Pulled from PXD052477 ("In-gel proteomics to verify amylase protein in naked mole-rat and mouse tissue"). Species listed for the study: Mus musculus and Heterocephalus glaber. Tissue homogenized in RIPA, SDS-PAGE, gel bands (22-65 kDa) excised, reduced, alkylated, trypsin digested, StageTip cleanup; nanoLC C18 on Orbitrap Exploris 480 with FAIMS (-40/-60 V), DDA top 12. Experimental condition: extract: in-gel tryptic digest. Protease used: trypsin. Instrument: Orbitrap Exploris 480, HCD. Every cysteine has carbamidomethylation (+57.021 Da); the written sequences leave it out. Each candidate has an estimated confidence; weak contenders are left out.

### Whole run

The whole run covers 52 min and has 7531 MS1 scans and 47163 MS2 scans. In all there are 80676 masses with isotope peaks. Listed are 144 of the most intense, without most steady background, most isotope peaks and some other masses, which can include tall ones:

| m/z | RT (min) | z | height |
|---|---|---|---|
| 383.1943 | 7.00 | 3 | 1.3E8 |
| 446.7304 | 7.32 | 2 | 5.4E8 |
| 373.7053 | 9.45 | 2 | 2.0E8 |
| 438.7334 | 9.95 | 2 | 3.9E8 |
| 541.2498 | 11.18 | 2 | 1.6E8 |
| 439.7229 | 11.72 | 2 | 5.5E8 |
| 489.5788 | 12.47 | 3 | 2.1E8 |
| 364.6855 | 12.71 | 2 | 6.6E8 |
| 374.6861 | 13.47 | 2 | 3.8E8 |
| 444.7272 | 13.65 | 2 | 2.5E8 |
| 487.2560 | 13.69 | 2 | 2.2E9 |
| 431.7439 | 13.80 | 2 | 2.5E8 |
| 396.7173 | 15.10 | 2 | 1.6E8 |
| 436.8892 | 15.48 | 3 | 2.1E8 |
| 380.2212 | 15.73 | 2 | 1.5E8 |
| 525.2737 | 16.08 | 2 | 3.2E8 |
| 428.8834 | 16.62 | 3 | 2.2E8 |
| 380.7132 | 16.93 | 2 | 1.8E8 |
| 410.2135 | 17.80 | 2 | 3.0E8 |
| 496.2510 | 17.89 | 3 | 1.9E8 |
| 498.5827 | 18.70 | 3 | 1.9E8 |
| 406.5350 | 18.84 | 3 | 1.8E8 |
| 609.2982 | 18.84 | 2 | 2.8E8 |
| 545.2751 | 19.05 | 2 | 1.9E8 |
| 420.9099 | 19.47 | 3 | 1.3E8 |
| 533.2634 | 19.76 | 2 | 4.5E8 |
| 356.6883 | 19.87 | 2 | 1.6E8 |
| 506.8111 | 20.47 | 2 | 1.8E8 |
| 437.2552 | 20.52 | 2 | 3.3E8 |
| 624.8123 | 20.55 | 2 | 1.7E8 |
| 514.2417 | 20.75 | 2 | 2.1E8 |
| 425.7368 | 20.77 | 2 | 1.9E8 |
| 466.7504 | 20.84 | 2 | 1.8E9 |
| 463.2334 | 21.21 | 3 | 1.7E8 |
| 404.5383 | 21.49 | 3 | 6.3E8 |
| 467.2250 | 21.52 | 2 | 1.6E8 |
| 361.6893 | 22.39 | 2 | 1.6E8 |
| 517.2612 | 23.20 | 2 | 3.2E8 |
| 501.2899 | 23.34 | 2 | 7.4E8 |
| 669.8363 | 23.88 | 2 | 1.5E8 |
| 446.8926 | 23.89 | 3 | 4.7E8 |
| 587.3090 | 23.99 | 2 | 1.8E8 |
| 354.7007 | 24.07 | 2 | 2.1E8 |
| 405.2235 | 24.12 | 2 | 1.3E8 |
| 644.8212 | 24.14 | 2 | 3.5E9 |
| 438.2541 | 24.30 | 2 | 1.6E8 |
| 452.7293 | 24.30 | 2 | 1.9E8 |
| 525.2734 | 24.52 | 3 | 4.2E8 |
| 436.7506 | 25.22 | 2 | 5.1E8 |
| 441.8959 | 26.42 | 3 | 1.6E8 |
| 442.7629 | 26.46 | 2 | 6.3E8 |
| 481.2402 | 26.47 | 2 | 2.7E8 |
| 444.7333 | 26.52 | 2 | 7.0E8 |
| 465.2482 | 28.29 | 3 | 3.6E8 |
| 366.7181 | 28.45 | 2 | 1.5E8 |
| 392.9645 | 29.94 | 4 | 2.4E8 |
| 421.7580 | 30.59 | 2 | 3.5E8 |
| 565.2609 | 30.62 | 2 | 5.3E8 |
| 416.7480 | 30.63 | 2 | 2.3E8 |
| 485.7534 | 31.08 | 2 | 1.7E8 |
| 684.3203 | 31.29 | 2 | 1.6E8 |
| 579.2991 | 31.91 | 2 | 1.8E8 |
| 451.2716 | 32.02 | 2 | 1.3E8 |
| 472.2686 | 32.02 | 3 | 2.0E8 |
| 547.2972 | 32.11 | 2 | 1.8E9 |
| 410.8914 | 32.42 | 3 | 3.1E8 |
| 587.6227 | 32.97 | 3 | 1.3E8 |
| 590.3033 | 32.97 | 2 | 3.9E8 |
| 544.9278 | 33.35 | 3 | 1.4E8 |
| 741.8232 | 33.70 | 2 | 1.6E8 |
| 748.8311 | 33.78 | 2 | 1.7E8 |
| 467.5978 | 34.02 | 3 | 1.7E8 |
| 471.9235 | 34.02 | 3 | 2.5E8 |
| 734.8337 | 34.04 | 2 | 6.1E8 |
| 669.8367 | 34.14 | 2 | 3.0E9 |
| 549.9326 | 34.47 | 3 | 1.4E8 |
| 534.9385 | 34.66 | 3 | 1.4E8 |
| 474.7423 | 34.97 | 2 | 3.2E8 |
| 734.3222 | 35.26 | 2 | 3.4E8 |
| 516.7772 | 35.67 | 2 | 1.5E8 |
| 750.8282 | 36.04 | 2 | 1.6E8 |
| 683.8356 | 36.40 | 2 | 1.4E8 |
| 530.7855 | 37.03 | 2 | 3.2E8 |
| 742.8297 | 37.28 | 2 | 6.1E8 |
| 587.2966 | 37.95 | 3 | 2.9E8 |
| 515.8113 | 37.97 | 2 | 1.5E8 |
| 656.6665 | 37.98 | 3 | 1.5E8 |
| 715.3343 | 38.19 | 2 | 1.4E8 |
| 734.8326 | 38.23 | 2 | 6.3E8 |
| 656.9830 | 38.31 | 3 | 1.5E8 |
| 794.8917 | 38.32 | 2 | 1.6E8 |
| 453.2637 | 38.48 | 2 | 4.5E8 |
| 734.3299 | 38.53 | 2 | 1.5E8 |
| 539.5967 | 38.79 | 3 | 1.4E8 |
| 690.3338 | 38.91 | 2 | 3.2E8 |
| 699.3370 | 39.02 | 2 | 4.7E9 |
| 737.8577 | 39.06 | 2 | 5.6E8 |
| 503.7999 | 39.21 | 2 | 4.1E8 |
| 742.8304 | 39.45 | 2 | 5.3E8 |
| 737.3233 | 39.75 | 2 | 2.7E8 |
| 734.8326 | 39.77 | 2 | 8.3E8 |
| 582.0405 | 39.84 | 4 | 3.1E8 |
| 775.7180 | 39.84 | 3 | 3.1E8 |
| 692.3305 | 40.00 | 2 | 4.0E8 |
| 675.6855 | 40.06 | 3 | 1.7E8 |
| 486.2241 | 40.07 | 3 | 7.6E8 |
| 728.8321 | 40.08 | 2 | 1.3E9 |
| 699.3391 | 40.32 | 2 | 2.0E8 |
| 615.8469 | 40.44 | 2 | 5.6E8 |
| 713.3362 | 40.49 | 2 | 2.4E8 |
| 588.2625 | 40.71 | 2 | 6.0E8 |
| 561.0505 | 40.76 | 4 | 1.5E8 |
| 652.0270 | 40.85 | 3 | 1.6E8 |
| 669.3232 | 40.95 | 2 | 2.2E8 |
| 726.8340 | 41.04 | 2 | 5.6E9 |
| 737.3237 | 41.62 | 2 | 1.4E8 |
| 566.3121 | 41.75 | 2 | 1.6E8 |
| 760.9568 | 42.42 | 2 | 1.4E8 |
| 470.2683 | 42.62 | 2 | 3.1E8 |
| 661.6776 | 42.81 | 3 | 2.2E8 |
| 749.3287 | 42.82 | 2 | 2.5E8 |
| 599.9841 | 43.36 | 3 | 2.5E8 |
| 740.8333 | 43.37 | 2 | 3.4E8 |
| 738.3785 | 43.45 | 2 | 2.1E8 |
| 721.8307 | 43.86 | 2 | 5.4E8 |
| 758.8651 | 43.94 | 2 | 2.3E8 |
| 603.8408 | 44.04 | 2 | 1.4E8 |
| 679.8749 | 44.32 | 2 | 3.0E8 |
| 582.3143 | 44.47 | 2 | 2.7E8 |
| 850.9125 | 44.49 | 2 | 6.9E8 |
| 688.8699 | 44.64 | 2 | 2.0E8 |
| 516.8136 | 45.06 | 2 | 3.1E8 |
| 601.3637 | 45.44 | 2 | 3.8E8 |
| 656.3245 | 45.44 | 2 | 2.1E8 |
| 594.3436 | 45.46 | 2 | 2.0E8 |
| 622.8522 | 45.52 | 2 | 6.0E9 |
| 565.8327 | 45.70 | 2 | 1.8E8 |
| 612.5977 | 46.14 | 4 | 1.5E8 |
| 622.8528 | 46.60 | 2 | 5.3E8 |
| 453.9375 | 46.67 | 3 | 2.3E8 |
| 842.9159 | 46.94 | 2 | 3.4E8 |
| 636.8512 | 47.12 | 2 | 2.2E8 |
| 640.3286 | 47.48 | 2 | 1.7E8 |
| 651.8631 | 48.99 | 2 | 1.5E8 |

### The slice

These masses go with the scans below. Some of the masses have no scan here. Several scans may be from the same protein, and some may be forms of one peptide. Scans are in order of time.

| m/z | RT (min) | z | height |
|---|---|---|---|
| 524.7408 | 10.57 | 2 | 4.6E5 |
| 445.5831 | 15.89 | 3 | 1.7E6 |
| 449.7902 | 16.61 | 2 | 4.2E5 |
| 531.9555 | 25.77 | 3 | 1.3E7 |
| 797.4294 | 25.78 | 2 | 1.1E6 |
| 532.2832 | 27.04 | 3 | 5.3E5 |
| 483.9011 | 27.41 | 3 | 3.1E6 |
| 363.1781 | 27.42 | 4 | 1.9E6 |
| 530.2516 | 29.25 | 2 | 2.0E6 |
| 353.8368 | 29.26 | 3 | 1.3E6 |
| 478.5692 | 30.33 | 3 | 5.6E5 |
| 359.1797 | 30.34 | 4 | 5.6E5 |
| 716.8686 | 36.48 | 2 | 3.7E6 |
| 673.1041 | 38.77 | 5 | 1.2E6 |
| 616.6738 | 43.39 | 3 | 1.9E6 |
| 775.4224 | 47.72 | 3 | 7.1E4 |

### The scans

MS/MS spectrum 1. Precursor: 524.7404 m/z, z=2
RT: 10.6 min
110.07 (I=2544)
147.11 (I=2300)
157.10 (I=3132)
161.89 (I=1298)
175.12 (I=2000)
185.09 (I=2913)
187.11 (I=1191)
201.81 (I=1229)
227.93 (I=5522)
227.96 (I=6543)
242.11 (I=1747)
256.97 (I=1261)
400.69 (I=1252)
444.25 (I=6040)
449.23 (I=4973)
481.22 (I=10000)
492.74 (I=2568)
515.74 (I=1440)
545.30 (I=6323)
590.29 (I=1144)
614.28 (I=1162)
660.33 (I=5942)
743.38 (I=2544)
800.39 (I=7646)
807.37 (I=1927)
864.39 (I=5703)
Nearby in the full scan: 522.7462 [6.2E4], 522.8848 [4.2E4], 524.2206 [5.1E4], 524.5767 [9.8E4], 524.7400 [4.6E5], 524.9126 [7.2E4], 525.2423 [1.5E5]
Peak labels: 175.12 (y(1)), 444.25 (y(4)), 545.30 (y(5)), 660.33 (y(6)), 807.37 (y(7)), 864.39 (y(8)), 481.22 (y(9) 2+), 185.09 (b(2)), 242.11 (b(3)), 800.39 (y(8)-CH4SO), 449.23 (y(9)-CH4SO 2+), 157.10 (a(2)), 515.74 (prec-H2O 2+)
Top candidate: SPGM[+15.9949]DTPATR
Probability correct: 0.99
From: Metalloreductase STEAP3 isoform X1 (Steap3, A0AAX6NSR5, Heterocephalus glaber)

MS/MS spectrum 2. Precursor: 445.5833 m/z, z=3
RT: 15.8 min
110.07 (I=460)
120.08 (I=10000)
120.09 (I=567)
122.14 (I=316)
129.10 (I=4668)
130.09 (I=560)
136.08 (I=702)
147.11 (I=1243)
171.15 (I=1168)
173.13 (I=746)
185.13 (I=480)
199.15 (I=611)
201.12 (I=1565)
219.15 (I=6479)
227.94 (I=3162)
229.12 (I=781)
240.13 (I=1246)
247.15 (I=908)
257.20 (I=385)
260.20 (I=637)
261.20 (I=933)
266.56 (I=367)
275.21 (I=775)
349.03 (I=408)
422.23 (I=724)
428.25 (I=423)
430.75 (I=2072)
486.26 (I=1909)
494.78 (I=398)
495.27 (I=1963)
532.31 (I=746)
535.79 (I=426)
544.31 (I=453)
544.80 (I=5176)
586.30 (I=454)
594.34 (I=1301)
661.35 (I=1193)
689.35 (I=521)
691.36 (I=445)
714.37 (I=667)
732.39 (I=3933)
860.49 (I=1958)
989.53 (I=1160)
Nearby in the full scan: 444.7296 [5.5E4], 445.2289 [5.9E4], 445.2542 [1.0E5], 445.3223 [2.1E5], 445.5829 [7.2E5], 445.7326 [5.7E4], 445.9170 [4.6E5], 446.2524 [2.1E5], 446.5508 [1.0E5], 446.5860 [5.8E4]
Peak labels: 147.11 (y(1)), 275.21 (y(2)), 532.31 (y(4)), 661.35 (y(5)), 732.39 (y(6)), 860.49 (y(7)), 430.75 (y(7) 2+), 989.53 (y(8)), 495.27 (y(8) 2+), 544.80 (y(9) 2+), 594.34 (y(10) 2+), 247.15 (b(2)), 129.10 (y(1)-H2O), 130.09 (y(1)-NH3), 257.20 (y(2)-H2O), 714.37 (y(6)-H2O), 422.23 (y(7)-NH3 2+), 486.26 (y(8)-H2O 2+), 535.79 (y(9)-H2O 2+), 586.30 (b(10)-NH3 2+), 219.15 (a(2)), 171.15 (internal VV-CO), 199.15 (internal VV), 201.12 (internal VE-CO), 229.12 (internal VE), 428.25 (internal VEKA), 120.08 (imm F)
Top candidate: FVVEKAEQ[+0.9840]QKK
Probability correct: 0.50
Competing matches: FVVEKAEQQ[+0.9840]KK [0.45]
Positional isomers that this scan does not fully resolve.
From: Prohibitin 1 (Phb1, P67778, Mus musculus)

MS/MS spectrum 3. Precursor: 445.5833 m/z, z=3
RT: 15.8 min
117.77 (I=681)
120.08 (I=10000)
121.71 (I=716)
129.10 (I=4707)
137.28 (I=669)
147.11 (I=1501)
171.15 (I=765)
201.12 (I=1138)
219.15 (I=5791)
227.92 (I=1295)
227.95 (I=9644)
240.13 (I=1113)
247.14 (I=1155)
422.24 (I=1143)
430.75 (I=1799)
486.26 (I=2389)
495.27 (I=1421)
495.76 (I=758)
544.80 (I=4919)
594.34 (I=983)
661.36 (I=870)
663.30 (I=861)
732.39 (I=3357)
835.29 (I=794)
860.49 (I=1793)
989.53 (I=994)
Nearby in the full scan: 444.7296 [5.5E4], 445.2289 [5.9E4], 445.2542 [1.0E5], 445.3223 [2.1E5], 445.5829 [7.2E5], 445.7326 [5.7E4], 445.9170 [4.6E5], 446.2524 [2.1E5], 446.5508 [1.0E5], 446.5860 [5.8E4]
Peak labels: 147.11 (y(1)), 661.36 (y(5)), 732.39 (y(6)), 860.49 (y(7)), 430.75 (y(7) 2+), 989.53 (y(8)), 495.27 (y(8) 2+), 544.80 (y(9) 2+), 594.34 (y(10) 2+), 247.14 (b(2)), 129.10 (y(1)-H2O), 422.24 (y(7)-NH3 2+), 486.26 (y(8)-H2O 2+), 219.15 (a(2)), 120.08 (imm F)
Top candidate: FVVEKAEQ[+0.9840]QKK
Probability correct: 0.55
Competing matches: FVVEKAEQQ[+0.9840]KK [0.40]
Positional isomers that this scan does not fully resolve.
From: Prohibitin 1 (Phb1, P67778, Mus musculus)

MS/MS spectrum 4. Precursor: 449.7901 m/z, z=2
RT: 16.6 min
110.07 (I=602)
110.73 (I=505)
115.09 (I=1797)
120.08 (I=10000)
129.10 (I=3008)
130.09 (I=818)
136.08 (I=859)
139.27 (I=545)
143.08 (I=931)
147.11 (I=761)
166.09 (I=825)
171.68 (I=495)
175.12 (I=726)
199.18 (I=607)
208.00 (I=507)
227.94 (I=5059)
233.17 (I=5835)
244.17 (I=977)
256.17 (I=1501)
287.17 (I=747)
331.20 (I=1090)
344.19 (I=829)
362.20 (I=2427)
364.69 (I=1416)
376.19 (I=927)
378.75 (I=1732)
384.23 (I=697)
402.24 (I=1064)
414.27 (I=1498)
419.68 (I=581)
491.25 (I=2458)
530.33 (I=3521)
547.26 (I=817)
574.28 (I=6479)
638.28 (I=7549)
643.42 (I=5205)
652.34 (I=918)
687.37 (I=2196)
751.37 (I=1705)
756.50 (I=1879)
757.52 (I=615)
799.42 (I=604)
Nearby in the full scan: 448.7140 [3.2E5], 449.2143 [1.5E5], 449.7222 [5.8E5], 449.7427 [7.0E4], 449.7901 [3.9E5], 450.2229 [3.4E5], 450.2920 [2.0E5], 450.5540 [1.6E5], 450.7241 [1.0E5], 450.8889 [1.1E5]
Peak labels: 147.11 (y(1)), 244.17 (y(2)), 331.20 (y(3)), 402.24 (y(4)), 530.33 (y(5)), 643.42 (y(6)), 756.50 (y(7)), 378.75 (y(7) 2+), 414.27 (y(8) 2+), 143.08 (b(2)), 256.17 (b(3)), 129.10 (y(1)-H2O), 130.09 (y(1)-NH3), 384.23 (y(4)-H2O), 115.09 (a(2)), 287.17 (internal KAS)
Top candidate: AAILKASPK
Probability correct: 0.50
Competing matches: AAIIKASPK [0.50]
The sequence fits with Ile and with Leu.
From: Large ribosomal subunit protein eL14 (Rpl14, Q9CR57, Mus musculus)

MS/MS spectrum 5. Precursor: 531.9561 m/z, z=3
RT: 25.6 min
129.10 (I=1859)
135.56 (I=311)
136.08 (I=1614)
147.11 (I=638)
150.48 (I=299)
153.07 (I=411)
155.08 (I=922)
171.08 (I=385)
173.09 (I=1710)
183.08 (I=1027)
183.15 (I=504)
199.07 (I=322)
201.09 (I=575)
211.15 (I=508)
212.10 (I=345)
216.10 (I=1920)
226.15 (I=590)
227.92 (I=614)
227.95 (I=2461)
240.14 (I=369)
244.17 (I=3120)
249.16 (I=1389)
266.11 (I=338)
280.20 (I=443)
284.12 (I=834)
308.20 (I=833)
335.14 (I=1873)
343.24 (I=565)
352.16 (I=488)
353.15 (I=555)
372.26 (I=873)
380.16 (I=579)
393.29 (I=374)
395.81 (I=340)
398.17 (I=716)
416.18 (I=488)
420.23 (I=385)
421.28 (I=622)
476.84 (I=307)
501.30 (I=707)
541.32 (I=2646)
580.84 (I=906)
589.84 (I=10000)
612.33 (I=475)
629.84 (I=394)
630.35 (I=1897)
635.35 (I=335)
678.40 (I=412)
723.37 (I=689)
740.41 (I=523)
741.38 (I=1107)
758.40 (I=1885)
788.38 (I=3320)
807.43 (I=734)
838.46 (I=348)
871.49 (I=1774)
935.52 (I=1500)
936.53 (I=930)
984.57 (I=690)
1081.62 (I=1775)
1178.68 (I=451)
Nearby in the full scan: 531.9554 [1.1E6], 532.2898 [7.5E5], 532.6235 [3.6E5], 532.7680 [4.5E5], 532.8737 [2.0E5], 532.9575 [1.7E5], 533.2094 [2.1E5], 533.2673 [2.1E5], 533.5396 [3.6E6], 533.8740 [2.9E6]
Peak labels: 147.11 (y(1)), 244.17 (y(2)), 372.26 (y(3)), 501.30 (y(4)), 630.35 (y(5)), 758.40 (y(6)), 871.49 (y(7)), 984.57 (y(8)), 1081.62 (y(9)), 541.32 (y(9) 2+), 1178.68 (y(10)), 589.84 (y(10) 2+), 201.09 (b(2)), 416.18 (b(4)), 723.37 (b(7)), 129.10 (y(1)-H2O), 226.15 (y(2)-H2O), 612.33 (y(5)-H2O), 741.38 (y(6)-NH3), 580.84 (y(10)-H2O 2+), 183.08 (b(2)-H2O), 284.12 (b(3)-H2O), 398.17 (b(4)-H2O), 173.09 (a(2)), 183.15 (internal PI-CO), 211.15 (internal PI), 212.10 (internal NP), 216.10 (internal TN), 308.20 (internal PPI), 421.28 (internal PPII)
Top candidate: EATNPPIIQEEKPK
Probability correct: 0.99
From: Protein disulfide-isomerase A3 (Pdia3, P27773, Mus musculus)

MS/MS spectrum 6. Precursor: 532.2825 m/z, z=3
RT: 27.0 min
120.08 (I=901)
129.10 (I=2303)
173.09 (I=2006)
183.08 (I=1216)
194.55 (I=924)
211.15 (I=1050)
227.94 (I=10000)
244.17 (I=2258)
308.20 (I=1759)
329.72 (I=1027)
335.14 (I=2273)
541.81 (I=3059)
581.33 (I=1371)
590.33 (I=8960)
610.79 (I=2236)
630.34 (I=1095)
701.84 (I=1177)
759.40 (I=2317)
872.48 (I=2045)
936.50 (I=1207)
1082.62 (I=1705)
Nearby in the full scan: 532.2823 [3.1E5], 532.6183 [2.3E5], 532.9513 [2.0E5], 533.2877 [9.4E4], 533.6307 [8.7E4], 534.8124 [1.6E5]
Compared with scan 5, this peptide measures about 0.98 Da heavier. Shared peaks include scan 5's y(2) and y(5). Shifted by that mass, divided by the ion's charge: that scan's y(6) to 759.40, y(7) to 872.48, y(9) to 1082.62, y(9) 2+ to 541.81, y(10) 2+ to 590.33.
Peak labels: 244.17 (y(2)), 630.34 (y(5)), 759.40 (y(6)), 872.48 (y(7)), 1082.62 (y(9)), 541.81 (y(9) 2+), 590.33 (y(10) 2+), 129.10 (y(1)-H2O), 581.33 (y(10)-H2O 2+), 183.08 (b(2)-H2O), 173.09 (a(2)), 211.15 (internal PI), 308.20 (internal PPI)
Top candidate: EATNPPIIQ[+0.9840]EEKPK
Probability correct: 0.90
From: Protein disulfide-isomerase A3 (Pdia3, P27773, Mus musculus)

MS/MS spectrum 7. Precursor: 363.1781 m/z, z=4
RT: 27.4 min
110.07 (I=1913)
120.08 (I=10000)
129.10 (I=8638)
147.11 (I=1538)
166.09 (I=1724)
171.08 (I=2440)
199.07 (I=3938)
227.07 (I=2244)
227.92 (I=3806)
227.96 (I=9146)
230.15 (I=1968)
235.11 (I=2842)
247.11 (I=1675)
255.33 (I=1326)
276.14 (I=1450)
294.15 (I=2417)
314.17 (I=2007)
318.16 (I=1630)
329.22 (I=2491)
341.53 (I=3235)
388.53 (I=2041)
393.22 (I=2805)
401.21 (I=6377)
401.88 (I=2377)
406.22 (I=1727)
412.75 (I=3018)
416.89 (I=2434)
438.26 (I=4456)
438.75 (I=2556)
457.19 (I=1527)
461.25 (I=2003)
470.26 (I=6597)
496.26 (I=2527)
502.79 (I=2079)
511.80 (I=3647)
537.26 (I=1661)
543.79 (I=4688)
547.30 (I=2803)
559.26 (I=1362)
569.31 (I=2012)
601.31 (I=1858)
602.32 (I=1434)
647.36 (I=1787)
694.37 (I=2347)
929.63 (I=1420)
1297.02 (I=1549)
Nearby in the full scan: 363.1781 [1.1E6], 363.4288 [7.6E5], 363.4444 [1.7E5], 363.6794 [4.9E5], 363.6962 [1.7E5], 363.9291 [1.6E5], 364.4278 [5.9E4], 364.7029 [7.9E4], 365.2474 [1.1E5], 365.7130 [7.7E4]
Peak labels: 147.11 (y(1)), 294.15 (y(2)), 393.22 (y(3)), 412.75 (y(6) 2+), 470.26 (y(7) 2+), 543.79 (y(8) 2+), 601.31 (y(9) 2+), 401.21 (y(9) 3+), 129.10 (y(1)-H2O), 230.15 (y(2)-CH4SO), 276.14 (y(2)-H2O), 329.22 (y(3)-CH4SO), 461.25 (y(7)-H2O 2+), 511.80 (y(8)-CH4SO 2+), 569.31 (y(9)-CH4SO 2+), 547.30 (internal DRFK), 120.08 (imm F)
Top candidate: M[+15.9949]TDFDRFKVM[+15.9949]K
Probability correct: 0.99
From: Large ribosomal subunit protein eL14 (Rpl14, Q9CR57, Mus musculus)

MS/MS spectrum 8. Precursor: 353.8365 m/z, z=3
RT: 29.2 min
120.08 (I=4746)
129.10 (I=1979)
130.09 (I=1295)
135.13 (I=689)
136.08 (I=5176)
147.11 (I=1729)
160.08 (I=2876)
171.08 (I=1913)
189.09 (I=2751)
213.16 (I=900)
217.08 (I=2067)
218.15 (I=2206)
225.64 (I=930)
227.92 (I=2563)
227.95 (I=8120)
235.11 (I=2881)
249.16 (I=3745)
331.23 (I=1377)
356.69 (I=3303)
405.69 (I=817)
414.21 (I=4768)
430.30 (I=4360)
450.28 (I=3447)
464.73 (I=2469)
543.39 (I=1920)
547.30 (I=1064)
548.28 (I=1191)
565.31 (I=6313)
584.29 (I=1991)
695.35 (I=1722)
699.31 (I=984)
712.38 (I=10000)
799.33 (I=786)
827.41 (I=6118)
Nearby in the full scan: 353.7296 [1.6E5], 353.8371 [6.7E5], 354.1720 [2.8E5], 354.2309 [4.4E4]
Peak labels: 147.11 (y(1)), 450.28 (y(3)), 225.64 (y(3) 2+), 565.31 (y(4)), 712.38 (y(5)), 356.69 (y(5) 2+), 827.41 (y(6)), 414.21 (y(6) 2+), 464.73 (y(7) 2+), 129.10 (y(1)-H2O), 130.09 (y(1)-NH3), 547.30 (y(4)-H2O), 548.28 (y(4)-NH3), 695.35 (y(5)-NH3), 405.69 (y(6)-NH3 2+), 189.09 (internal TD-CO), 217.08 (internal TD), 120.08 (imm F)
Top candidate: MTDFDRFK
Probability correct: 0.99
From: Large ribosomal subunit protein eL14 (Rpl14, Q9CR57, Mus musculus)

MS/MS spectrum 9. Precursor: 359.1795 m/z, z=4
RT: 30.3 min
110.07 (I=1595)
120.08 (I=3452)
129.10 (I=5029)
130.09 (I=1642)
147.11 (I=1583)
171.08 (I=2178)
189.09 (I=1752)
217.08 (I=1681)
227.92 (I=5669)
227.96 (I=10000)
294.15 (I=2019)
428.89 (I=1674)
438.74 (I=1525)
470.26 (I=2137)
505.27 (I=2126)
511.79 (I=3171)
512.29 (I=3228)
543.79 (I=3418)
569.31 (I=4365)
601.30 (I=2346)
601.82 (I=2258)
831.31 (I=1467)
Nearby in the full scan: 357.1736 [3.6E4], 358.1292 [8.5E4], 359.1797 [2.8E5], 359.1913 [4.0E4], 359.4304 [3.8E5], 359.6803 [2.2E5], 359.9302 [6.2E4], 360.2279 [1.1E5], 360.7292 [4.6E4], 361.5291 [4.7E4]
Relative to scan 7, this peptide measures about 15.99 Da lighter. The peaks in common include scan 7's y(1), y(2), y(7) 2+, y(8) 2+ and y(9) 2+.
Peak labels: 147.11 (y(1)), 294.15 (y(2)), 470.26 (y(7) 2+), 543.79 (y(8) 2+), 601.30 (y(9) 2+), 129.10 (y(1)-H2O), 130.09 (y(1)-NH3), 511.79 (y(8)-CH4SO 2+), 569.31 (y(9)-CH4SO 2+), 120.08 (imm F), 512.29 (y(8)-CH4SO 2+ M+1)
Top candidate: MTDFDRFKVM[+15.9949]K
Probability correct: 0.99
From: Large ribosomal subunit protein eL14 (Rpl14, Q9CR57, Mus musculus)

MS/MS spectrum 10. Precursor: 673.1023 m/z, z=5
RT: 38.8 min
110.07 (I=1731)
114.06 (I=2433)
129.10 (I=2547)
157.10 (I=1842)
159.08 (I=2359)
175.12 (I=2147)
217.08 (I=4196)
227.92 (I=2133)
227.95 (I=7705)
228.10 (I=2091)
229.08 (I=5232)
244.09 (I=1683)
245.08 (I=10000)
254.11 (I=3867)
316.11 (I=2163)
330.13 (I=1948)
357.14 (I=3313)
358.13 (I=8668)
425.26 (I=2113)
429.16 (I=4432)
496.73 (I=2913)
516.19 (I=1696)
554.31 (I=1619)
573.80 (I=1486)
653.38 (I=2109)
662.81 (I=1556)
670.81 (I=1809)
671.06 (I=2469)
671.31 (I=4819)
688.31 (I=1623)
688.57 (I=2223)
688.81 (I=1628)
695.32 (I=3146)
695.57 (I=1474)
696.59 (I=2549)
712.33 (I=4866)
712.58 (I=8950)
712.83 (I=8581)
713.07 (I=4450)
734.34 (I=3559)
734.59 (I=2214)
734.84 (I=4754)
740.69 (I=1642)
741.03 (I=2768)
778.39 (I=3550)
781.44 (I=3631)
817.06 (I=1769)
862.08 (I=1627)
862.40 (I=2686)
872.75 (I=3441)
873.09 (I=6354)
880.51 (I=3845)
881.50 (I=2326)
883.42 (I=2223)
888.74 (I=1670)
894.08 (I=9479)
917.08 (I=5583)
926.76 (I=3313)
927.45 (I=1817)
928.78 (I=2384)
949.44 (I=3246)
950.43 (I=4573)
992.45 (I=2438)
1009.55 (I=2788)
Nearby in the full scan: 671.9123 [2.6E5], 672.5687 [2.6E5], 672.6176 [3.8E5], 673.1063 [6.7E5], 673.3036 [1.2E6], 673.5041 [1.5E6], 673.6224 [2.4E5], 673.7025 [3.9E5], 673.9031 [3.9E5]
Peak labels: no assignments
Top candidate: unidentified

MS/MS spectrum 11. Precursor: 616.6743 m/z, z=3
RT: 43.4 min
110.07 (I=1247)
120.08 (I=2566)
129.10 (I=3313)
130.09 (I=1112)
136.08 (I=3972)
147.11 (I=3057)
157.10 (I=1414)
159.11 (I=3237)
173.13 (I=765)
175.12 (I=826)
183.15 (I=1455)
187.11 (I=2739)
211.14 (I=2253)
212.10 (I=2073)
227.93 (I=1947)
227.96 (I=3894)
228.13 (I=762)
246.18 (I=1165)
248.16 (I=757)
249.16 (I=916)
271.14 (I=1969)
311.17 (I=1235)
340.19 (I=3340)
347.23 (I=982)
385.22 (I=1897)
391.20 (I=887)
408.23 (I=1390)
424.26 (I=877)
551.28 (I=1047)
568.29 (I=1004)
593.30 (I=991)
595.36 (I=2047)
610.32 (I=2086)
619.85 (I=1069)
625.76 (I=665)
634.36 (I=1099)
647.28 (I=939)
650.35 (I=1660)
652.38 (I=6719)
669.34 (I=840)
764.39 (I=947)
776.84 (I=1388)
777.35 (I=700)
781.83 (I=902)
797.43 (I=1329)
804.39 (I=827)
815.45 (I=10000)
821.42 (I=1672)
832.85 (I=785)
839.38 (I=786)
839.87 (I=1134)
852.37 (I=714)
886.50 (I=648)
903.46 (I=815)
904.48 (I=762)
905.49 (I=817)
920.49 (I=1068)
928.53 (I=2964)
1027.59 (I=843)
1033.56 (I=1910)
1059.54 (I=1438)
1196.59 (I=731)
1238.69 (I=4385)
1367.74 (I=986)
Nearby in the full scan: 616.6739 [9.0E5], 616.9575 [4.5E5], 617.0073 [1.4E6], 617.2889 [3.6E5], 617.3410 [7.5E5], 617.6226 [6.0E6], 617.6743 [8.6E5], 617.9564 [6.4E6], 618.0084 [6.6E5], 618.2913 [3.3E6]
Peak labels: 147.11 (y(1)), 248.16 (y(2)), 385.22 (y(3)), 595.36 (y(5)), 652.38 (y(6)), 815.45 (y(7)), 408.23 (y(7) 2+), 928.53 (y(8)), 1027.59 (y(9)), 1238.69 (y(11)), 619.85 (y(11) 2+), 1367.74 (y(12)), 157.10 (b(2)), 271.14 (b(3)), 610.32 (b(6)), 821.42 (b(8)), 920.49 (b(9)), 1033.56 (b(10)), 130.09 (y(1)-NH3), 634.36 (y(6)-H2O), 797.43 (y(7)-H2O), 593.30 (b(6)-NH3), 804.39 (b(8)-NH3), 903.46 (b(9)-NH3), 129.10 (a(2)), 183.15 (internal PL-CO), 211.14 (internal PL), 212.10 (internal NP), 311.17 (internal PNV), 340.19 (internal PLE), 424.26 (internal PNVL), 551.28 (internal PLEPN), 650.35 (internal PLEPNV), 110.07 (imm H), 136.08 (imm Y)
Top candidate: VGNPLEPNVLYGPLHTK
Probability correct: 0.99
From: Alpha-aminoadipic semialdehyde dehydrogenase (ALDH7A1, G5BHU2, Heterocephalus glaber)

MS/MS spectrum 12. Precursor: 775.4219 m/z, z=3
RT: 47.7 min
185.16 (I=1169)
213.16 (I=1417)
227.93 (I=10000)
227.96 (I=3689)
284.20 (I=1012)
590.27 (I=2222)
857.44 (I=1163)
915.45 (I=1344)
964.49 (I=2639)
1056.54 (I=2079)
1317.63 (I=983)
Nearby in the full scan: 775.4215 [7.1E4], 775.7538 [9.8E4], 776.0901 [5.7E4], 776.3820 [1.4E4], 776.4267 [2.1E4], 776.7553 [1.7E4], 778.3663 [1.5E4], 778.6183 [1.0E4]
Peak labels: 590.27 (y(5)), 857.44 (y(15) 2+), 964.49 (y(17) 2+), 1056.54 (y(19) 2+), 213.16 (b(2)), 284.20 (b(3)), 185.16 (a(2))
Top candidate: LVAIVDVIDQNRALVDGPCTR
Probability correct: 0.90
From: Large ribosomal subunit protein eL14 (Rpl14, Q9CR57, Mus musculus)

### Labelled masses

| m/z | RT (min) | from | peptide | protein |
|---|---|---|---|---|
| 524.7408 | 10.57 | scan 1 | SPGM[+15.9949]DTPATR | Steap3 |
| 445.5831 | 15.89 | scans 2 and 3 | FVVEKAEQ[+0.9840]QKK (site uncertain) | Phb1 |
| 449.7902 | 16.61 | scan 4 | AAILKASPK (I or L uncertain) | Rpl14 |
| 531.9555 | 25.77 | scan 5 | EATNPPIIQEEKPK | Pdia3 |
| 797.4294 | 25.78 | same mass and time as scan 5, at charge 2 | EATNPPIIQEEKPK | Pdia3 |
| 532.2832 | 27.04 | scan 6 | EATNPPIIQ[+0.9840]EEKPK | Pdia3 |
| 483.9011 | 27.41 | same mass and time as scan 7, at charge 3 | M[+15.9949]TDFDRFKVM[+15.9949]K | Rpl14 |
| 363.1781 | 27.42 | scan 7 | M[+15.9949]TDFDRFKVM[+15.9949]K | Rpl14 |
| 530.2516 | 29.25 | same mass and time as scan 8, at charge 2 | MTDFDRFK | Rpl14 |
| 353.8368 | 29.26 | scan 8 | MTDFDRFK | Rpl14 |
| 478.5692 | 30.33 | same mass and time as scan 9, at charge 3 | MTDFDRFKVM[+15.9949]K | Rpl14 |
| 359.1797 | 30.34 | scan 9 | MTDFDRFKVM[+15.9949]K | Rpl14 |
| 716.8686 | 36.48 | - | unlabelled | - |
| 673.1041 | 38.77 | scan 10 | unlabelled | - |
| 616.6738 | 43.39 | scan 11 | VGNPLEPNVLYGPLHTK | ALDH7A1 |
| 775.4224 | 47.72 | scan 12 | LVAIVDVIDQNRALVDGPCTR | Rpl14 |

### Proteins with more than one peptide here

- Scans 4, 7, 8, 9 and 12: 4 peptides of Large ribosomal subunit protein eL14 (Rpl14, Q9CR57, Mus musculus). These scans cover residues 24-44, 104-114 and 133-141 of its 217 residues.